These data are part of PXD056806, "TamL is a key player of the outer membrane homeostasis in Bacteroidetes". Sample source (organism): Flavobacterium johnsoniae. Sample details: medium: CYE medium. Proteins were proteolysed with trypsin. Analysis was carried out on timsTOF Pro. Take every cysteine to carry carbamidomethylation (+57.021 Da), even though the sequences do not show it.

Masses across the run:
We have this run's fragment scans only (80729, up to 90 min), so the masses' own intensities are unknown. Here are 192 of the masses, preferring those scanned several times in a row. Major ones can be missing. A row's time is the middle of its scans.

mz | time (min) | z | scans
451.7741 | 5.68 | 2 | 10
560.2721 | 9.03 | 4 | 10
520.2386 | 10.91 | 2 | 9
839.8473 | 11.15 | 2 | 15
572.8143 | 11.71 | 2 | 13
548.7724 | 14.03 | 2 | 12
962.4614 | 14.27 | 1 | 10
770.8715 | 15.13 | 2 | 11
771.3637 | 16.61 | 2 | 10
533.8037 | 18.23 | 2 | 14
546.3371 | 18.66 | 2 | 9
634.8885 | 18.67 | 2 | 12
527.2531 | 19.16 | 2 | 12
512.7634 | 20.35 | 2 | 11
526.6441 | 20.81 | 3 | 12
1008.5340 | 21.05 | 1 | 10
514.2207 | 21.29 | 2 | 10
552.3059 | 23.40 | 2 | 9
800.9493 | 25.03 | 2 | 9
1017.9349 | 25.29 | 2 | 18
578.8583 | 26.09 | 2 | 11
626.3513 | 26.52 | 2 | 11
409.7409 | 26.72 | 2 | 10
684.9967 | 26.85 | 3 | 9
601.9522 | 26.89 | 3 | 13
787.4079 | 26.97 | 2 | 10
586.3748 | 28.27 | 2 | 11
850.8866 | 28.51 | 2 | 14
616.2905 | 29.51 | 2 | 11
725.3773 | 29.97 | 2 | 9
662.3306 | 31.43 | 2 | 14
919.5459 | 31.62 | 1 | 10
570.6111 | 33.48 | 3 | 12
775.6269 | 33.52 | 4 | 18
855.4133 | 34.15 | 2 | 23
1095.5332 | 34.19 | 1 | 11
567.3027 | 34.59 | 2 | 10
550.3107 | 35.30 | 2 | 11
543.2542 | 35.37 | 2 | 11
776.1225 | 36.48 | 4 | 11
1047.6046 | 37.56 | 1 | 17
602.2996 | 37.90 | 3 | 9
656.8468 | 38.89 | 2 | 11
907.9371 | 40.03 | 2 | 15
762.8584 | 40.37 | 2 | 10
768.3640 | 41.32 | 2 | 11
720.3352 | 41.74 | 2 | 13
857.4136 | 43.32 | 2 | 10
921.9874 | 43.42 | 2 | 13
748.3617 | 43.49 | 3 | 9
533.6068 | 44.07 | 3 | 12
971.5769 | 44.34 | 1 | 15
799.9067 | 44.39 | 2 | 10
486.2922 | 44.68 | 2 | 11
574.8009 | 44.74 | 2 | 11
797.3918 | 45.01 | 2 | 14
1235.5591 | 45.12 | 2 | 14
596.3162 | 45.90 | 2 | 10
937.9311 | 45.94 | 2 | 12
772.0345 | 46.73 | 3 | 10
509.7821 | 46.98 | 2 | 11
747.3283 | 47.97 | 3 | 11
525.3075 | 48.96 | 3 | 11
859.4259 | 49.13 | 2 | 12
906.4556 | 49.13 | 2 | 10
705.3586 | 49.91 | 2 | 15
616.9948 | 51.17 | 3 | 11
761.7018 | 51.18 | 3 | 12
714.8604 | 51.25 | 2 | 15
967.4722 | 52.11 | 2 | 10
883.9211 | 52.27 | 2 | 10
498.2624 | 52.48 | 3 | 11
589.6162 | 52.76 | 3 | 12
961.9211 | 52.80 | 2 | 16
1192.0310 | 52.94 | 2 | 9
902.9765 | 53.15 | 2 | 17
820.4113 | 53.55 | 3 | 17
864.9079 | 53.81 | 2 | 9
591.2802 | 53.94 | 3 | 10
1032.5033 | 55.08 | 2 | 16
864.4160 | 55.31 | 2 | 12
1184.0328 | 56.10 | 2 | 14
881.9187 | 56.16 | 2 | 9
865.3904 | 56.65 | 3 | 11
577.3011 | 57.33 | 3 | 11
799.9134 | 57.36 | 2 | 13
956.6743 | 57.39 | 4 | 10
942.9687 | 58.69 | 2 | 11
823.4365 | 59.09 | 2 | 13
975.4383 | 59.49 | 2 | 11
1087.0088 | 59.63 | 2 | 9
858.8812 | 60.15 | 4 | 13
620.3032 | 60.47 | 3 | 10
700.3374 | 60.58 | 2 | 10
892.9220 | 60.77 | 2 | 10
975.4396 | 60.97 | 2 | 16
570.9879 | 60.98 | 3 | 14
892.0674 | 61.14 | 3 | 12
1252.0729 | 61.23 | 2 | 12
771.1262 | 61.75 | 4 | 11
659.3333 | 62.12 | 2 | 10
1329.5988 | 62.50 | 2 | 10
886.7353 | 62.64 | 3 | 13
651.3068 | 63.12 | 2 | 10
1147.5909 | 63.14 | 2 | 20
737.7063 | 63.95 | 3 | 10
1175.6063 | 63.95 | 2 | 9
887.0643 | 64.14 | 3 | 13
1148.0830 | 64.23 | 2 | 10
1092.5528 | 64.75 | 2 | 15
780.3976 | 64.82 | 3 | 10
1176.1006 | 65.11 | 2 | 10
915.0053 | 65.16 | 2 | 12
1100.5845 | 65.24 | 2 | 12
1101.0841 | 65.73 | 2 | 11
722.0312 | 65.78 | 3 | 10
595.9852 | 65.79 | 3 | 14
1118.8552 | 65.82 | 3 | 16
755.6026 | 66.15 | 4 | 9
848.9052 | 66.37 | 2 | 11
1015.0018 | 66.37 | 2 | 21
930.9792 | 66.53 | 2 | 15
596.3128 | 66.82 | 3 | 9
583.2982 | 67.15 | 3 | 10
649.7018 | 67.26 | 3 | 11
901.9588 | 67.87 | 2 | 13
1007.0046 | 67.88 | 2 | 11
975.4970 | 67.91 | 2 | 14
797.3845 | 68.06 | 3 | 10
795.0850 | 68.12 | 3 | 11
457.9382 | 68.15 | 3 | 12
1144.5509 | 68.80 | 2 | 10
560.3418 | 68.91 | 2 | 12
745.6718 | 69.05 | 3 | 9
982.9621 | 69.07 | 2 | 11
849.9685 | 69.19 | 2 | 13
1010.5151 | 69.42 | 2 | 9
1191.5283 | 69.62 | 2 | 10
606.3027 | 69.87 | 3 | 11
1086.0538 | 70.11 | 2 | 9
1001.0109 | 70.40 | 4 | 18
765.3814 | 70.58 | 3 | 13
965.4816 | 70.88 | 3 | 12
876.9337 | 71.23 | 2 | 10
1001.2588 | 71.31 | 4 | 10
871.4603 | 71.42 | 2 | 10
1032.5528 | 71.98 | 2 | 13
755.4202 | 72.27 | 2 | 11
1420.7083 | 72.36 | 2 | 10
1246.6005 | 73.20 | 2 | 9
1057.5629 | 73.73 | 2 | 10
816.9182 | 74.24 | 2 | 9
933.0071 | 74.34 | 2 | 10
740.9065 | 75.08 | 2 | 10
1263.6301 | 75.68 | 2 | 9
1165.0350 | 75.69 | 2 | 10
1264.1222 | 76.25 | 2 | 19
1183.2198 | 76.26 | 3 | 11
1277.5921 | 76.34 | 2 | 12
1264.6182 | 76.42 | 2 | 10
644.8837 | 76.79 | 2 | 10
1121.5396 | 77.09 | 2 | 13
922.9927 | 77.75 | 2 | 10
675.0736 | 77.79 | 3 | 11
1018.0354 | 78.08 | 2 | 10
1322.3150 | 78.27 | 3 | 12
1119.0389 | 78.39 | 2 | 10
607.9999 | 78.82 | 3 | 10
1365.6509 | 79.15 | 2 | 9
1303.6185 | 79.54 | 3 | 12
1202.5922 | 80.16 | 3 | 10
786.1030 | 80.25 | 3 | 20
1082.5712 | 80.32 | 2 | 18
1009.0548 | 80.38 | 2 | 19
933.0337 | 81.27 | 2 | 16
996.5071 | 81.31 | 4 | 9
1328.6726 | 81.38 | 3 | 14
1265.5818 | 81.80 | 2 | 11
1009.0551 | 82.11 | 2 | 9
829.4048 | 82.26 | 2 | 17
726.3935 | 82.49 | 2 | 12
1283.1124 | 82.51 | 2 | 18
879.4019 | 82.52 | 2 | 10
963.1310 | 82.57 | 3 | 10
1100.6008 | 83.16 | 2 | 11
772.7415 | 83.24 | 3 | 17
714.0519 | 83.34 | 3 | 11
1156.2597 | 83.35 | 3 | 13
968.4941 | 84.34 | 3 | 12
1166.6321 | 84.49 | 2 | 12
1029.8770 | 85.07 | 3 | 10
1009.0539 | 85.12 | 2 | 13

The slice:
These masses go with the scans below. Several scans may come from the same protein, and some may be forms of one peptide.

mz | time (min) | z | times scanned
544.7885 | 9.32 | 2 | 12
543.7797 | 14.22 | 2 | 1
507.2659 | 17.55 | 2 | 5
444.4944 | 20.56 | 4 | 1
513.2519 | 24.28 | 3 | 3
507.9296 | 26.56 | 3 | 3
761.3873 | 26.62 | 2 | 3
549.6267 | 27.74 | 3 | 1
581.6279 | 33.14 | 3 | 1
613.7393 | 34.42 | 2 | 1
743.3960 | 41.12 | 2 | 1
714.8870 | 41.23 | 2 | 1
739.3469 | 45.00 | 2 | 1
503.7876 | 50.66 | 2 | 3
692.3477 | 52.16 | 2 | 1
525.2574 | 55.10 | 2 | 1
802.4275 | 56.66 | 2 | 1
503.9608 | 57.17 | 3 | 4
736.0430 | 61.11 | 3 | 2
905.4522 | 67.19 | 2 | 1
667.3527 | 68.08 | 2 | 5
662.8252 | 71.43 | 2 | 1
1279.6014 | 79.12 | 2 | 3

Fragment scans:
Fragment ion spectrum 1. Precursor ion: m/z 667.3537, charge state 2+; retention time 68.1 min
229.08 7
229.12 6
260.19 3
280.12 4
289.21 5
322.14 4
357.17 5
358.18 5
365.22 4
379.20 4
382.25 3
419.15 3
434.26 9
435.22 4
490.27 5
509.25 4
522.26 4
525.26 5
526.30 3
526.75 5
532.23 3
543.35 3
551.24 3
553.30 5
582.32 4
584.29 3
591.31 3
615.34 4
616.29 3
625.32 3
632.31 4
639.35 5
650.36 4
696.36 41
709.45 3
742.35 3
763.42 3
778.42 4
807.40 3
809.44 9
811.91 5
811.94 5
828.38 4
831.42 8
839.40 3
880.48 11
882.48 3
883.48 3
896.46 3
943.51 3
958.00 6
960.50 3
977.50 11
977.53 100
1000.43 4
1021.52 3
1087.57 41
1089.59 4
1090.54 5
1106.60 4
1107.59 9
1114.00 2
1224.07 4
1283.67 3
Peak assignments: y2 +IK (260.19); y4 +SS (434.26); y6 +DF (696.36); y7 +I (809.44); y8 +A (880.48); y9 +P (977.53); y10^2+ +Q (553.30); b2 +DI (229.12); b3 +Q (357.17); b5 +PA (525.26); y9-NH3 (960.50); y10-H2O (1087.57); int(FSSI) (435.22)
Possible sequences:
1. DIQPAIDFSSIK (confidence 99%)
From: TonB-dependent receptor, plug (Fjoh_0252, A5FND7)

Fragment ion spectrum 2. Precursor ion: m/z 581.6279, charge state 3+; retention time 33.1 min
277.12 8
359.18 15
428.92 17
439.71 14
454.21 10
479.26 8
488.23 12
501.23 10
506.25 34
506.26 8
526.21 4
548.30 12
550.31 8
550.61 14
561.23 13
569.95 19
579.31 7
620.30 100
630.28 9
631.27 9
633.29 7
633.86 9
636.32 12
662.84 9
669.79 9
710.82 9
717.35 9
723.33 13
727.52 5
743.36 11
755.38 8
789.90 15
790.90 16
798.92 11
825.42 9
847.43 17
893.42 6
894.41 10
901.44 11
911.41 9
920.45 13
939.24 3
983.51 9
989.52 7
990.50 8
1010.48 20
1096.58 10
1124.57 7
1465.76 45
Peak assignments: y5 (506.26); y6 +N (620.30); y8 +NL (847.43); y10 +AA (989.52); b2 +FE (277.12); b7 (825.42); b9 +AN (1010.48); b12^2+ +LNS (662.84); b14^2+ +GQ (755.38); y9-NH3 (901.44); y15-NH3^2+ (789.90)
Possible sequences:
1. FESYKVAANLNSGQSK (confidence 99%)
From: TonB-dependent receptor, plug (Fjoh_0252, A5FND7)

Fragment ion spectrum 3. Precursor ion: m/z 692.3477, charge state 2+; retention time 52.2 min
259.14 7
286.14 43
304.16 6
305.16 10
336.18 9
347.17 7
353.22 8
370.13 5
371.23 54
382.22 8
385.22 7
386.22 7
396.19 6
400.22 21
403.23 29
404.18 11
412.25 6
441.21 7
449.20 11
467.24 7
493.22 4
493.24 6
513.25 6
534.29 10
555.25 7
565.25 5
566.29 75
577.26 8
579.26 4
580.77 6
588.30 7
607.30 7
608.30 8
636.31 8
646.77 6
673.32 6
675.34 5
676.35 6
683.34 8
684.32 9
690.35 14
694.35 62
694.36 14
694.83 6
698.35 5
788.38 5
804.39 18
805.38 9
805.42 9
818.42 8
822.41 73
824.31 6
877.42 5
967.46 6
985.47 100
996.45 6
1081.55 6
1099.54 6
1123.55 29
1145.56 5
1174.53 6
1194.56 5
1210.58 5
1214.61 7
Peak assignments: y2 +ER (304.16); y3 +V (403.23); y4 +Y (566.29); y5 +Q (694.35); y6 +Q (822.41); y7 +Y (985.47); y7^2+ (493.24); y9^2+ +DI (607.30); b3 +LGD (286.14); b6 +IYQ (690.35); b7 +Q (818.42); y3-H2O (385.22); y5-H2O (676.35); y6-H2O (804.39); y6-NH3 (805.38); y7-H2O (967.46); y8-NH3 (1081.55); b6-NH3 (673.32); precursor-H2O^2+ (683.34); int(GDIY) (449.20)
Possible sequences:
1. LGDIYQQYVER (confidence 99%)
From: DNA 3'-5' helicase (Fjoh_2924, A5FFS5)

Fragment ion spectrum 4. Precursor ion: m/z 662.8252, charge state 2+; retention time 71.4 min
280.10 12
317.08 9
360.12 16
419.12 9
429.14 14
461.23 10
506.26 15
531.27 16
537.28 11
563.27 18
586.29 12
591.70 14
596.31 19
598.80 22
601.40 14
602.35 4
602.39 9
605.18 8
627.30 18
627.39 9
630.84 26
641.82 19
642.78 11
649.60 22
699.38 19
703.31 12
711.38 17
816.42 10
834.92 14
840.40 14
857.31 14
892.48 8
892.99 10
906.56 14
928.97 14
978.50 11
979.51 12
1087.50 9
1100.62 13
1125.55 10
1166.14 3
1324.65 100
Peak assignments: y5 (601.40); y8 +DFD (978.50); y9 +M[Oxidation] (1125.55); y10^2+ +A (598.80); y11^2+ +G (627.30); precursor (1324.65); y8 M+1 (979.51)
Possible sequences:
1. AGAM[Oxidation]DFDDLLLK (confidence 90%)
From: DNA 3'-5' helicase (Fjoh_2924, A5FFS5)

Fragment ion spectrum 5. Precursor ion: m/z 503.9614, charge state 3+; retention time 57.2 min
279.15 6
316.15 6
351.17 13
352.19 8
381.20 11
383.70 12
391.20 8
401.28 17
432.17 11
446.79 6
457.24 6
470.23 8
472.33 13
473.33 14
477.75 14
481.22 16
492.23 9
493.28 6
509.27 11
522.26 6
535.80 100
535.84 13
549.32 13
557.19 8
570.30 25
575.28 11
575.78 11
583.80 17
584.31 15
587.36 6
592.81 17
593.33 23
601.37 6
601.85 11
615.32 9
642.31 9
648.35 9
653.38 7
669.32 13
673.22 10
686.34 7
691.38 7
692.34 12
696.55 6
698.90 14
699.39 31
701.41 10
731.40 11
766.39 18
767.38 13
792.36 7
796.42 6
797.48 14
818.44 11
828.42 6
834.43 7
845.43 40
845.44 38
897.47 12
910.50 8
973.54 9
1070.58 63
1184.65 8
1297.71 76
Peak assignments: y3 +LIR (401.28); y4 +A (472.33); y5 +E (601.37); y7 +DE (845.44); y8 +K (973.54); y9 +P (1070.58); y9^2+ (535.80); y10 +N (1184.65); y10^2+ (592.81); y11 +I (1297.71); y12^2+ +V (698.90); y7-NH3 (828.42); y10-H2O^2+ (583.80); y10-NH3^2+ (584.31); int(PKDE) (470.23)
Possible sequences:
1. LVINPKDEEALIR (confidence 99%)
From: DNA 3'-5' helicase (Fjoh_2924, A5FFS5)

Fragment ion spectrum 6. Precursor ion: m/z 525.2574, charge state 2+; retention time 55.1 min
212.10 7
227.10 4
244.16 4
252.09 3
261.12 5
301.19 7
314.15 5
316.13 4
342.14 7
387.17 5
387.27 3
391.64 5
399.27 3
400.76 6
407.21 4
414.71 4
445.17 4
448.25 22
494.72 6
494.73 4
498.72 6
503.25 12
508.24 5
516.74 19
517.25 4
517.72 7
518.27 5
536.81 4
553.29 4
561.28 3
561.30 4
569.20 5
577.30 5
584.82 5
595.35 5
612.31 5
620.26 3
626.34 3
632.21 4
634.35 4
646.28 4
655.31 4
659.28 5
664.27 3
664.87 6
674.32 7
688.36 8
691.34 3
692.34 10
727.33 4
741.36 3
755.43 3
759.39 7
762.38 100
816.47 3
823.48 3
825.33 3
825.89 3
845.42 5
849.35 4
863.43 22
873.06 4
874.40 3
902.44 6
Peak assignments: y2 +PK (244.16); y3 +G (301.19); y4 +F (448.25); y5 +E (577.30); y6 +N (691.34); y7 +A (762.38); y8 +T (863.43); y6-NH3 (674.32); y8-H2O (845.42); precursor-NH3^2+ (516.74)
Possible sequences:
1. WTANEFGPK (confidence 99%)
From: DNA 3'-5' helicase (Fjoh_2924, A5FFS5)

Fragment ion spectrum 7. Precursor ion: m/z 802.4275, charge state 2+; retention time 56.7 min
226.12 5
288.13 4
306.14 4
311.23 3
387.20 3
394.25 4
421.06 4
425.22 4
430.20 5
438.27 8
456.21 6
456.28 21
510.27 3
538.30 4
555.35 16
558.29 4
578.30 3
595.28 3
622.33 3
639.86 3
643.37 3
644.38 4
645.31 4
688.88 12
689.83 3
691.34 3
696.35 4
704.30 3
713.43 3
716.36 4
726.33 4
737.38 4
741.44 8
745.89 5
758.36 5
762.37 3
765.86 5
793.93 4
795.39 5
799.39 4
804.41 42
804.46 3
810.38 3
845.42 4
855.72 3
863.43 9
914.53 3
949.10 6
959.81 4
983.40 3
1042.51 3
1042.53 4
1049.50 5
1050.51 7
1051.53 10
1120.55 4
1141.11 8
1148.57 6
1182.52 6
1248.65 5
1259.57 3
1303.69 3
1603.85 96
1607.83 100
Against scan 6, this peptide measures about 554.34 Da heavier. The peaks in common include that scan's y6, y7 and y8.
Peak assignments: y6 (691.34); y7 +A (762.37); y8 +T (863.43); y9 +W (1049.50); y10 +V (1148.57); y13^2+ +DKV (745.89); b4 (456.28); b5 +V (555.35); b6 +W (741.44); b11 (1303.69); y8-H2O (845.42); y13-NH3^2+ (737.38); b4-H2O (438.27); a6 (713.43); precursor-NH3^2+ (793.93); precursor (1603.85); y9 M+1 (1050.51)
Possible sequences:
1. LDKVVWTANEFGPK (confidence 99%)
From: DNA 3'-5' helicase (Fjoh_2924, A5FFS5)

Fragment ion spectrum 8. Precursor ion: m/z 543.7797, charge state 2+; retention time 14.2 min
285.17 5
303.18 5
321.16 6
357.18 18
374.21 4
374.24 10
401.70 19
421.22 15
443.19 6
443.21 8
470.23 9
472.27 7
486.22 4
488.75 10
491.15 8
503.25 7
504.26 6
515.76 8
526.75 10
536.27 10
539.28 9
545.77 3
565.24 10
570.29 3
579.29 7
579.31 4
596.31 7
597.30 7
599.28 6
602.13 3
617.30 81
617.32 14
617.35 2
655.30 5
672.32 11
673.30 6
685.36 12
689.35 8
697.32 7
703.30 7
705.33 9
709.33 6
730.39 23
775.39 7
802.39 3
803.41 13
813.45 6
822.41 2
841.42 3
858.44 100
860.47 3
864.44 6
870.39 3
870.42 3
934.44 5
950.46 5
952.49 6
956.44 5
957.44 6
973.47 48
Peak assignments: y2 +QR (303.18); y3 +A (374.21); y4 +E (503.25); y5 +N (617.30); y6 +L (730.39); y7 +Q (858.44); y8 +D (973.47); b3 +IDQ (357.18); y4-NH3 (486.22); y5-H2O (599.28); y7-NH3 (841.42); y8-NH3 (956.44); int(NEAQ) (443.19); y8-NH3 M+1 (957.44)
Possible sequences:
1. IDQLNEAQR (confidence 99%)
From: DNA 3'-5' helicase (Fjoh_2924, A5FFS5)

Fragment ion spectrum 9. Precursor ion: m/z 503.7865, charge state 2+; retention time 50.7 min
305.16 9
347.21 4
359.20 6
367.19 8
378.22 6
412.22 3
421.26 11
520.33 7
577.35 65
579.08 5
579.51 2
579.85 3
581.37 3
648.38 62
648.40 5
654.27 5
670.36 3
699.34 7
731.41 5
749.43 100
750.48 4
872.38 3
Peak assignments: y3 +FVR (421.26); y4 +V (520.33); y5 +G (577.35); y6 +A (648.38); y7 +T (749.43); b4 (359.20); y7-H2O (731.41); b5-H2O (412.22)
Possible sequences:
1. GSITAGVFVR (confidence 99%)
From: TonB-dependent receptor, plug (Fjoh_0252, A5FND7)

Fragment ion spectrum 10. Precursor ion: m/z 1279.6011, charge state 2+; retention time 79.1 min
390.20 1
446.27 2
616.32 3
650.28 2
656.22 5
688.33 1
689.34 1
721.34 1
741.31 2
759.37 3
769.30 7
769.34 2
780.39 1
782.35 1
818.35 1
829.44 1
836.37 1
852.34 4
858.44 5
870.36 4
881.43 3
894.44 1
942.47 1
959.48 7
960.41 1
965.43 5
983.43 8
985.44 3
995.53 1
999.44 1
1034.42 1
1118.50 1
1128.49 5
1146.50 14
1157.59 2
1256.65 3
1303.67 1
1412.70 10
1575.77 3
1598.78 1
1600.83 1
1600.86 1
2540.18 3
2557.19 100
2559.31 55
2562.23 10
Peak assignments: y3 +NEK (390.20); y6 +YNL (780.39); y7 +T (881.43); y9 +YL (1157.59); y12 +PSA (1412.70); y13 +Y (1575.77); b5 (656.22); b6 +I (769.30); b7 +T (870.36); b8 +L (983.43); b9 +Y (1146.50); b7-H2O (852.34); b8-H2O (965.43); b9-H2O (1128.49); a6 (741.31); a9 (1118.50)
Possible sequences:
1. FDDDYITLYPSAYLTYNLNEK (confidence 90%)
From: TonB-dependent receptor, plug (Fjoh_0252, A5FND7)

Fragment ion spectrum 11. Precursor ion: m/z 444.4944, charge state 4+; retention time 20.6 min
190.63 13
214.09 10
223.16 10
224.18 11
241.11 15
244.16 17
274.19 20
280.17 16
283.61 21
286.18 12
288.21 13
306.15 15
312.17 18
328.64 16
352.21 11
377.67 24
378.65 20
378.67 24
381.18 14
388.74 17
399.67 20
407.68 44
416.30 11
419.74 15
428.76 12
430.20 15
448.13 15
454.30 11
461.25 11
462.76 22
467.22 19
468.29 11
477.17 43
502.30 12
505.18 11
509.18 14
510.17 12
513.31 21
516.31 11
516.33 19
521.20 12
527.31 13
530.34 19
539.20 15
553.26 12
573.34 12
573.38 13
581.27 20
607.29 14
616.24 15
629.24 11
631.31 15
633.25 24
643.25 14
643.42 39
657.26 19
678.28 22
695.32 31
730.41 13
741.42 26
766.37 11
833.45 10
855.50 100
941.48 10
Peak assignments: y3 +IRK (416.30); y4 +N (530.34); y5 +L (643.42); y7 +PD (855.50); b4 (467.22); b5 +N (581.27); b6 +N (695.32); y4-NH3 (513.31); y6-NH3 (741.42); y7-NH3^2+ (419.74); b6-NH3 (678.28); a2 (223.16)
Possible sequences:
1. HITDNNPKPDLNIRK (confidence 99%)
From: DNA 3'-5' helicase (Fjoh_2924, A5FFS5)

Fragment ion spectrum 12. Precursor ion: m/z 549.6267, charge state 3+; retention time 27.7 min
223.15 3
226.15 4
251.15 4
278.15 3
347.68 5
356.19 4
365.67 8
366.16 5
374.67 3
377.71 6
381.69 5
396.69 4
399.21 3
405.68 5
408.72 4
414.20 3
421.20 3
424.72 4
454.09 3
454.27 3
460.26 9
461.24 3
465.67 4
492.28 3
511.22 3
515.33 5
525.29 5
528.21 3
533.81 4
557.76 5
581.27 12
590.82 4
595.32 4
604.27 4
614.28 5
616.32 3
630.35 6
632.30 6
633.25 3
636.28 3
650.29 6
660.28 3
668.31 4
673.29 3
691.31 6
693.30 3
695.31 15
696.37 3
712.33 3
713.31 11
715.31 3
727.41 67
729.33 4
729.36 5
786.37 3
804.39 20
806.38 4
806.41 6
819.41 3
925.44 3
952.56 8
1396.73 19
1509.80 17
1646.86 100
Compared with scan 11, the neutral mass is about 128.09 Da lighter. The peaks in common include that scan's b5 and b6. Moved by the same mass: that scan's y5 to 515.33 (y4 here), y7 to 727.41 (y6 here).
Peak assignments: y4 (515.33); y5 +D (630.35); y6 +P (727.41); y8 +PK (952.56); y9^2+ +N (533.81); y10^2+ +N (590.82); y12 +TD (1396.73); y13 +I (1509.80); b2 +HI (251.15); b5 +TDN (581.27); b6 +N (695.31); b7^2+ +P (396.69); y9-NH3^2+ (525.29); b10-H2O^2+ (557.76); a2 (223.15); precursor (1646.86); int(KPDL) (454.27)
Possible sequences:
1. HITDNNPKPDLNIR (confidence 99%)
From: DNA 3'-5' helicase (Fjoh_2924, A5FFS5)

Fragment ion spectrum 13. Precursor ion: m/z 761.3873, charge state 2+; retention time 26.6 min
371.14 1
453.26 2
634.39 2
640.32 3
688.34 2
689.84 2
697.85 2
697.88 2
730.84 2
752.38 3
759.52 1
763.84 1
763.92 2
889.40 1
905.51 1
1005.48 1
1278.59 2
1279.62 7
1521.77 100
Peak assignments: y5 (634.39); y7 +RD (905.51); y7^2+ (453.26); b11^2+ (688.34); b3-H2O (371.14); precursor-H2O^2+ (752.38); precursor (1521.77)
Possible sequences:
1. EMQLDRDVYKPK (confidence 90%)
From: DNA 3'-5' helicase (Fjoh_2924, A5FFS5)

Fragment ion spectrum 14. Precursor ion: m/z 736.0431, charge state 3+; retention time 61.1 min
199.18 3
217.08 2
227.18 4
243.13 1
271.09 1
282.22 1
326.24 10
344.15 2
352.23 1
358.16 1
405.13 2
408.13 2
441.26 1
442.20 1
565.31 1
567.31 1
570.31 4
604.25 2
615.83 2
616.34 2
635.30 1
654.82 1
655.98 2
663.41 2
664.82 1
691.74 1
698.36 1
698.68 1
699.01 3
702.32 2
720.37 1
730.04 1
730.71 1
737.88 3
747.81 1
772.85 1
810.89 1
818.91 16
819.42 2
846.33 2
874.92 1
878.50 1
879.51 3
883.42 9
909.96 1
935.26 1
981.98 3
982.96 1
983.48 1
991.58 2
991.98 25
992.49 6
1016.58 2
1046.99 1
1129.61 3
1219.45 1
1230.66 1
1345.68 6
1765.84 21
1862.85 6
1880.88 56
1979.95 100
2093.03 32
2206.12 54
Peak assignments: y5 (663.41); y7 +SQ (878.50); y9 +NH (1129.61); y9^2+ (565.31); y10 +T (1230.66); y10^2+ (615.83); y11 +D (1345.68); y13^2+ +YQ (818.91); y14 +E (1765.84); y14^2+ (883.42); y15 +D (1880.88); y16 +V (1979.95); y17 +L (2093.03); b2 +IL (227.18); b3 +V (326.24); b4 +D (441.26); b5 +E (570.31); y11-NH3^2+ (664.82); y14-NH3^2+ (874.92); y15-H2O (1862.85); y16-NH3^2+ (981.98); a2 (199.18); precursor-H2O^3+ (730.04); precursor (2206.12); int(DT) (217.08); int(VDE) (344.15)
Possible sequences:
1. ILVDEYQDTNHSQYLIVR (confidence 99%)
From: DNA 3'-5' helicase (Fjoh_2924, A5FFS5)

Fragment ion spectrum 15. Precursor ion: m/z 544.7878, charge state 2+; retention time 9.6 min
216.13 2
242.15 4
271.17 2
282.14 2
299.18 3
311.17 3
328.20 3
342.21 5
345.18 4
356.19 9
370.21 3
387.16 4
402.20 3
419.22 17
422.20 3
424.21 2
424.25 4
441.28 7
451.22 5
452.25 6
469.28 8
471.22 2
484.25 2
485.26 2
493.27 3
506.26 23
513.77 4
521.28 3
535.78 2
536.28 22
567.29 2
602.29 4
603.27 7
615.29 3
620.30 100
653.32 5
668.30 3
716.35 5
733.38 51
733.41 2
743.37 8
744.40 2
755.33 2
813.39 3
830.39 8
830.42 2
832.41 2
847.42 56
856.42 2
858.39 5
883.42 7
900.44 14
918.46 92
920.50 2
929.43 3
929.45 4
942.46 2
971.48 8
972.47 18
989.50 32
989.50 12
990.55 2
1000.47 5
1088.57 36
Against scan 2, this peptide measures about 654.30 Da lighter. The peaks in common include scan 2's y5, y6, y8 and y10. Moved by the same mass: that scan's b9 to 356.19 (b4 here).
Peak assignments: y4 (419.22); y5 +S (506.26); y6 +N (620.30); y7 +L (733.38); y8 +N (847.42); y8^2+ (424.21); y9 +A (918.46); y10 +A (989.50); b3 +VAA (242.15); b4 +N (356.19); b5 +L (469.28); b10 (942.46); y2-H2O (216.13); y3-NH3 (345.18); y4-NH3 (402.20); y6-H2O (602.29); y6-NH3 (603.27); y7-NH3 (716.35); y8-NH3 (830.39); y9-NH3^2+ (451.22); y10-NH3 (972.47); b5-NH3 (452.25); b7-NH3 (653.32); a4 (328.20); a5 (441.28); precursor-H2O^2+ (535.78); precursor (1088.57); int(AANL) (370.21); int(NSGQ) (387.16)
Possible sequences:
1. VAANLNSGQSK (confidence 99%)
From: TonB-dependent receptor, plug (Fjoh_0252, A5FND7)

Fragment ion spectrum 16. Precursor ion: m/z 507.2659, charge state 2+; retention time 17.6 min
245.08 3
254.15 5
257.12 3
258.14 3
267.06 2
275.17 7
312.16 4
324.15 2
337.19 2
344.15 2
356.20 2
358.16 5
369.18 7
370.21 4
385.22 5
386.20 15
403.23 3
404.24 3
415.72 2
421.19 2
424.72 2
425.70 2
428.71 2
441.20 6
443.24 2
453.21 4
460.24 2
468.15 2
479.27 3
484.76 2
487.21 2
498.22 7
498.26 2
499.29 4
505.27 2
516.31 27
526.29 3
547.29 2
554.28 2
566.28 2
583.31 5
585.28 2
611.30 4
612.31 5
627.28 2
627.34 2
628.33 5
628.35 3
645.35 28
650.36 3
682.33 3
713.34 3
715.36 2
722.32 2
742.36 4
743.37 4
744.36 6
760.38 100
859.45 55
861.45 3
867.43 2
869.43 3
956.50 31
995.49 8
Peak assignments: y2 +QK (275.17); y3 +Q (403.23); y4 +I (516.31); y5 +E (645.35); y6 +D (760.38); y7 +V (859.45); y8 +P (956.50); b3 +GPV (254.15); b4 +D (369.18); b5 +E (498.22); b6 +I (611.30); b8 +QQ (867.43); y2-NH3 (258.14); y3-H2O (385.22); y3-NH3 (386.20); y4-NH3 (499.29); y5-H2O (627.34); y5-NH3 (628.33); y6-H2O (742.36); y6-NH3 (743.37); precursor-H2O^2+ (498.26); int(DE) (245.08); int(VDE) (344.15); int(DEI) (358.16); int(IQQ) (370.21); int(PVDEI) (554.28)
Possible sequences:
1. GPVDEIQQK (confidence 99%)
From: TonB-dependent receptor, plug (Fjoh_0252, A5FND7)

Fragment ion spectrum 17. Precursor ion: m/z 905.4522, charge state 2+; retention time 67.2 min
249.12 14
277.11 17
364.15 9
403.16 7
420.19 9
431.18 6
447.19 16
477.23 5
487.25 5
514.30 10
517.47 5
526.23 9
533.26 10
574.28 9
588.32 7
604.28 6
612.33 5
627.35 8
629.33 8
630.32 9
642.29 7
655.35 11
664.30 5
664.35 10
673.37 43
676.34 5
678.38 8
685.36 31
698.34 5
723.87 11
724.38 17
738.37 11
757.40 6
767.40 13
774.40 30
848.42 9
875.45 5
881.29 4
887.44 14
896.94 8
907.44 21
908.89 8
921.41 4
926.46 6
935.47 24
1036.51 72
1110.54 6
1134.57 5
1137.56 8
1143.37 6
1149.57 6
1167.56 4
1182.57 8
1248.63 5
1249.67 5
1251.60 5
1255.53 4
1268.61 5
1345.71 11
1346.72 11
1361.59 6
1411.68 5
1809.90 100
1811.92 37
Peak assignments: y4 (514.30); y6 +GN (685.36); y7 +Y (848.42); y8 +S (935.47); y9 +T (1036.51); y12 +PLV (1345.71); y12^2+ (673.37); y13^2+ +T (723.87); y14^2+ +S (767.40); b2 +EF (277.11); b3 +S (364.15); b7 (774.40); b8 +T (875.45); b11 +SYG (1182.57); y12-H2O^2+ (664.35); b4-H2O (447.19); precursor-NH3^2+ (896.94); precursor (1809.90); y12 M+1 (1346.72)
Possible sequences:
1. EFSTPLVTSYGNPELR (confidence 99%)
From: TonB-dependent receptor, plug (Fjoh_0252, A5FND7)

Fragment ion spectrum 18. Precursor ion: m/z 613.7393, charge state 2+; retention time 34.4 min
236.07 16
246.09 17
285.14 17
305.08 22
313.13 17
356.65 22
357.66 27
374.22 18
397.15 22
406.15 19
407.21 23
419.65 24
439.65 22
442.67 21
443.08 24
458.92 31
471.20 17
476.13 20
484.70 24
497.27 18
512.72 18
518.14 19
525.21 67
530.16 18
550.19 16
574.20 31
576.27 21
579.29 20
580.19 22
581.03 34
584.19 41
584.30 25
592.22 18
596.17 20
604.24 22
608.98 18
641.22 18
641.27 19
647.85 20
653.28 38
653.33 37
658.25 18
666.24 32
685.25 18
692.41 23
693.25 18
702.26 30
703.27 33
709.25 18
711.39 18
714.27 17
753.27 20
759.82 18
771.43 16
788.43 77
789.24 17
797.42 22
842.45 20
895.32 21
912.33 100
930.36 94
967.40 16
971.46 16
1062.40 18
Peak assignments: y6 (525.21); y7 +Q (653.28); b5 (574.20); b6 +Q (702.26); b10 (930.36); b6-NH3 (685.25); b10-H2O (912.33)
Possible sequences:
1. EDNTNQGGGGMF (confidence 90%)
From: TonB-dependent receptor, plug (Fjoh_0252, A5FND7)

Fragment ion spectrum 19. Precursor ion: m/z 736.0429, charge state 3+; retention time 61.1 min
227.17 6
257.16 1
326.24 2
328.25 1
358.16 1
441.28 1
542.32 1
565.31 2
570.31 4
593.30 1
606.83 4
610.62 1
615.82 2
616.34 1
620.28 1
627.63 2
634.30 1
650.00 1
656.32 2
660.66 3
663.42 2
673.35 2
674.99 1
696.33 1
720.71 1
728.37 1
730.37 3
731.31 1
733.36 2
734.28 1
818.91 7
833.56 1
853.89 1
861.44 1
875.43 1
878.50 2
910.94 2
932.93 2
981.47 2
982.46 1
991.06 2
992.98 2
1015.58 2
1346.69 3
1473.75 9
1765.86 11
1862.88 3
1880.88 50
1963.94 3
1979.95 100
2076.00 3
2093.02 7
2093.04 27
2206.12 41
Same precursor as scan 14 and at about the same time. The peaks in common include scan 14's y7, y9^2+, y10^2+, y13^2+, y14, y15, y16 and y17.
Peak assignments: y5 (663.42); y7 +SQ (878.50); y8 +H (1015.58); y9^2+ +N (565.31); y10^2+ +T (615.82); y11^2+ +D (673.35); y12 +Q (1473.75); y13^2+ +Y (818.91); y14 +E (1765.86); y15 +D (1880.88); y15^3+ (627.63); y16 +V (1979.95); y16^3+ (660.66); y17 +L (2093.04); b2 +IL (227.17); b3 +V (326.24); b5 +DE (570.31); b6 +Y (733.36); b7 +Q (861.44); b14^2+ (853.89); y2-NH3 (257.16); y10-H2O^2+ (606.83); y12-H2O^2+ (728.37); y15-H2O (1862.88); y16-H2O^2+ (981.47); y17-NH3 (2076.00); a5 (542.32); precursor-NH3^3+ (730.37); precursor (2206.12)
Possible sequences:
1. ILVDEYQDTNHSQYLIVR (confidence 99%)
From: DNA 3'-5' helicase (Fjoh_2924, A5FFS5)

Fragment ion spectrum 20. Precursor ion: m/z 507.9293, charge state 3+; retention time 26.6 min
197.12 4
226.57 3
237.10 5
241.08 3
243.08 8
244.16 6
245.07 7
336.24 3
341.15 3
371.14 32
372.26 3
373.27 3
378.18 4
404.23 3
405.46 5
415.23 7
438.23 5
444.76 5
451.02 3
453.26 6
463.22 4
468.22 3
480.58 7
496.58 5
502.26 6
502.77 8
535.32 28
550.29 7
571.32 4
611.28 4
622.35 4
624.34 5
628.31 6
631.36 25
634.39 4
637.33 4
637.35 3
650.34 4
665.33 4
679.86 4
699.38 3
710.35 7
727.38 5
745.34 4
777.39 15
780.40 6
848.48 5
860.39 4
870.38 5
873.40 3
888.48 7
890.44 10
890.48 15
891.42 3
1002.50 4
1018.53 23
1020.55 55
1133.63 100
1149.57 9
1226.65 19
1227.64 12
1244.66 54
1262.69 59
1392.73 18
Peak assignments: y2 +PK (244.16); y3 +K (372.26); y4 +Y (535.32); y5 +V (634.39); y7^2+ +RD (453.26); y8 +D (1020.55); y9 +L (1133.63); y10^2+ +Q (631.36); y11 +M (1392.73); y7-NH3 (888.48); y10-NH3 (1244.66); y10-H2O^2+ (622.35); b2-H2O (243.08); b3-H2O (371.14); b6-H2O^2+ (378.18); b7-H2O (870.38); precursor-NH3^3+ (502.26)
Possible sequences:
1. EMQLDRDVYKPK (confidence 99%)
From: DNA 3'-5' helicase (Fjoh_2924, A5FFS5)

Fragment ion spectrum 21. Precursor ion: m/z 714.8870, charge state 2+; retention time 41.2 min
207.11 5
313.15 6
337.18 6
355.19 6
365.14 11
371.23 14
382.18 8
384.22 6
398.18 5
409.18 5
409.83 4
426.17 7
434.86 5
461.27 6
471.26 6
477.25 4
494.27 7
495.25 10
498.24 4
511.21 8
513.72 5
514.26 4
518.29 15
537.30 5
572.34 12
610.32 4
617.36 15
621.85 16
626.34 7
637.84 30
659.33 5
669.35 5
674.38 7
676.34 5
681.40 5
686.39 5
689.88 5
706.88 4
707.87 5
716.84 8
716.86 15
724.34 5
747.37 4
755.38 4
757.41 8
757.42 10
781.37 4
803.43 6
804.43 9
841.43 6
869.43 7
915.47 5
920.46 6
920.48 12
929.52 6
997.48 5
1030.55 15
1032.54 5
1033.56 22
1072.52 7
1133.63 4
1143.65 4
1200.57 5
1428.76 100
Peak assignments: y4 (461.27); y5 +G (518.29); y6 +V (617.36); y7 +G (674.38); y8 +E (803.43); y10 +NL (1030.55); y11 +I (1143.65); y12^2+ +V (621.85); y13^2+ +E (686.39); b6 (626.34); b7 +E (755.38); b5-H2O (495.25); precursor (1428.76)
Possible sequences:
1. GEVINLEGVGADKK (confidence 99%)
From: DNA 3'-5' helicase (Fjoh_2924, A5FFS5)

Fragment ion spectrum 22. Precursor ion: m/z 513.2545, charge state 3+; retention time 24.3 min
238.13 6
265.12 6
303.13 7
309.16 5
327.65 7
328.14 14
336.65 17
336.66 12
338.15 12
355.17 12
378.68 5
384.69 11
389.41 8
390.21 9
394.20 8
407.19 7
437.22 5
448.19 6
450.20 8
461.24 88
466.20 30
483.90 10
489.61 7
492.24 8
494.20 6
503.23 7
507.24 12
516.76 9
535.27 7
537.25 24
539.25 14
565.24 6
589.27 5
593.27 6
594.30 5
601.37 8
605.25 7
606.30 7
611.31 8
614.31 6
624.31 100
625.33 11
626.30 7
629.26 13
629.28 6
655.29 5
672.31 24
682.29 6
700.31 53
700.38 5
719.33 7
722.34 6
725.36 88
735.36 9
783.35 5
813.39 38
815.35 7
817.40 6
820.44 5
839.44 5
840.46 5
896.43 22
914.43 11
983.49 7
Peak assignments: y3 +QSR (390.21); y4 +A (461.24); y5 +Y (624.31); y6 +T (725.36); b3 +AEH (338.15); b4 +Q (466.20); b5 +A (537.25); b6 +Y (700.31); b7 +L (813.39); b7^2+ (407.19); b8 +T (914.43); b9^2+ +Y (539.25); y5-H2O (606.30); y7-H2O (820.44); y8-H2O (983.49); y8-H2O^2+ (492.24); b4-H2O (448.19); b6-H2O (682.29); b8-H2O (896.43); precursor-H2O^3+ (507.24); int(TY) (265.12); int(YAQS) (450.20)
Possible sequences:
1. AEHQAYLTYAQSR (confidence 99%)
From: DNA 3'-5' helicase (Fjoh_2924, A5FFS5)

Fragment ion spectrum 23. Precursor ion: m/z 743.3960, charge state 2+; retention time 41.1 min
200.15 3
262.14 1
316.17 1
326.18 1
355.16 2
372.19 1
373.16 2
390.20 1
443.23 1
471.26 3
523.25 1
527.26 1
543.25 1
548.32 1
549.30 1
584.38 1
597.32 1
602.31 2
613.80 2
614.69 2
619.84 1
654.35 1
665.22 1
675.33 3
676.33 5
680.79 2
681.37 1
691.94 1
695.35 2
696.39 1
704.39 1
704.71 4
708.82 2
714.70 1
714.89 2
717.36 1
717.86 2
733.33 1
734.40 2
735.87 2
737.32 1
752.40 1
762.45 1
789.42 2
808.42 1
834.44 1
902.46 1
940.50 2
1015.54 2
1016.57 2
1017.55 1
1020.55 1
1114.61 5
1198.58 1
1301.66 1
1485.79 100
Peak assignments: y2 +DK (262.14); y4 +GA (390.20); y7 +EGV (675.33); y9 +NL (902.46); y10 +I (1015.54); y11 +V (1114.61); y14^2+ +KGE (714.89); b4 (372.19); b5 +V (471.26); b9 (940.50); y11-NH3^2+ (549.30); b4-NH3 (355.16); b7-NH3 (681.37); precursor-H2O^2+ (734.40); precursor (1485.79)
Possible sequences:
1. GKGEVINLEGVGADK (confidence 99%)
From: DNA 3'-5' helicase (Fjoh_2924, A5FFS5)

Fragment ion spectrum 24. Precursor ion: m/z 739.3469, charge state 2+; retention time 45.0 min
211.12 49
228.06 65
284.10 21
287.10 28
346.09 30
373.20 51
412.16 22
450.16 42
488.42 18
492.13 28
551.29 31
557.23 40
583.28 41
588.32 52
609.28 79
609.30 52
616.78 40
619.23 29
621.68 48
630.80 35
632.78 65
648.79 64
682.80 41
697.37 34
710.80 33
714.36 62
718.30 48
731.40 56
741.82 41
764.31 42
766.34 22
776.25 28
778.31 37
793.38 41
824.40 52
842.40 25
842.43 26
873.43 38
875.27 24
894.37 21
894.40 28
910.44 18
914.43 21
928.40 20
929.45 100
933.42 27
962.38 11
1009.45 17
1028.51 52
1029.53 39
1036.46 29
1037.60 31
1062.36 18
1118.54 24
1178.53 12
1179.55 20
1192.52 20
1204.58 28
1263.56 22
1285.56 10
Peak assignments: y4 (551.29); y5 +Y (714.36); y6 +Q (842.43); y7 +S (929.45); y8 +V (1028.51); b3 +NDG (287.10); b4 +Y (450.16); b7 +VSQ (764.31); b6-NH3 (619.23); b11-H2O (1285.56)
Possible sequences:
1. NDGYVSQYVNYR (confidence 90%)
From: ABC transporter ATP-binding protein/permease (BKM63_19245, A0A1J7CEV6)

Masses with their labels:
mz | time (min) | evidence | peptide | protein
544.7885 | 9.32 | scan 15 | VAANLNSGQSK | TonB-dependent receptor, plug (A5FND7)
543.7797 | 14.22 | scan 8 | IDQLNEAQR | DNA 3'-5' helicase (A5FFS5)
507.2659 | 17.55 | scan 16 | GPVDEIQQK | TonB-dependent receptor, plug (A5FND7)
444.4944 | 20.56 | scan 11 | HITDNNPKPDLNIRK | DNA 3'-5' helicase (A5FFS5)
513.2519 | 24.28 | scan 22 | AEHQAYLTYAQSR | DNA 3'-5' helicase (A5FFS5)
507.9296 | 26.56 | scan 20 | EMQLDRDVYKPK | DNA 3'-5' helicase (A5FFS5)
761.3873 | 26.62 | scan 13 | EMQLDRDVYKPK | DNA 3'-5' helicase (A5FFS5)
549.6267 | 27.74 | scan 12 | HITDNNPKPDLNIR | DNA 3'-5' helicase (A5FFS5)
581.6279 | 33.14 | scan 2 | FESYKVAANLNSGQSK | TonB-dependent receptor, plug (A5FND7)
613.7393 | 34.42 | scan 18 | EDNTNQGGGGMF | TonB-dependent receptor, plug (A5FND7)
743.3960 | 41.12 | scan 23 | GKGEVINLEGVGADK | DNA 3'-5' helicase (A5FFS5)
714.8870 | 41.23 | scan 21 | GEVINLEGVGADKK | DNA 3'-5' helicase (A5FFS5)
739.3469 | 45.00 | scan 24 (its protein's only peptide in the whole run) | NDGYVSQYVNYR | ABC transporter ATP-binding protein/permease (A0A1J7CEV6) (rests on one peptide)
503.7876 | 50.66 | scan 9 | GSITAGVFVR | TonB-dependent receptor, plug (A5FND7)
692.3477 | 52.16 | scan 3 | LGDIYQQYVER | DNA 3'-5' helicase (A5FFS5)
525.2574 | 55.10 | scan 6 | WTANEFGPK | DNA 3'-5' helicase (A5FFS5)
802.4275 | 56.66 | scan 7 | LDKVVWTANEFGPK | DNA 3'-5' helicase (A5FFS5)
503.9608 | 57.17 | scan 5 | LVINPKDEEALIR | DNA 3'-5' helicase (A5FFS5)
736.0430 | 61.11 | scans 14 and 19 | ILVDEYQDTNHSQYLIVR | DNA 3'-5' helicase (A5FFS5)
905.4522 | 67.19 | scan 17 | EFSTPLVTSYGNPELR | TonB-dependent receptor, plug (A5FND7)
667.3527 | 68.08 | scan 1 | DIQPAIDFSSIK | TonB-dependent receptor, plug (A5FND7)
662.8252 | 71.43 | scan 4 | AGAM[Oxidation]DFDDLLLK | DNA 3'-5' helicase (A5FFS5)
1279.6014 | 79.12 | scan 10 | FDDDYITLYPSAYLTYNLNEK | TonB-dependent receptor, plug (A5FND7)

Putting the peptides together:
- Scans 1, 2, 9, 10, 15, 16, 17 and 18: 8 peptides of TonB-dependent receptor, plug (Fjoh_0252, A5FND7). These scans cover residues 494-530, 554-569, 587-596, 646-657, 708-716 and 794-805 of its 805 residues.
- Scans 3, 4, 5, 6, 7, 8, 11, 12, 13, 14, 19, 20, 21, 22 and 23: 13 peptides of DNA 3'-5' helicase (Fjoh_2924, A5FFS5). These scans cover residues 5-13, 127-138, 175-185, 189-200, 222-239, 309-322, 403-415, 615-627, 692-706 and 739-754 of its 778 residues.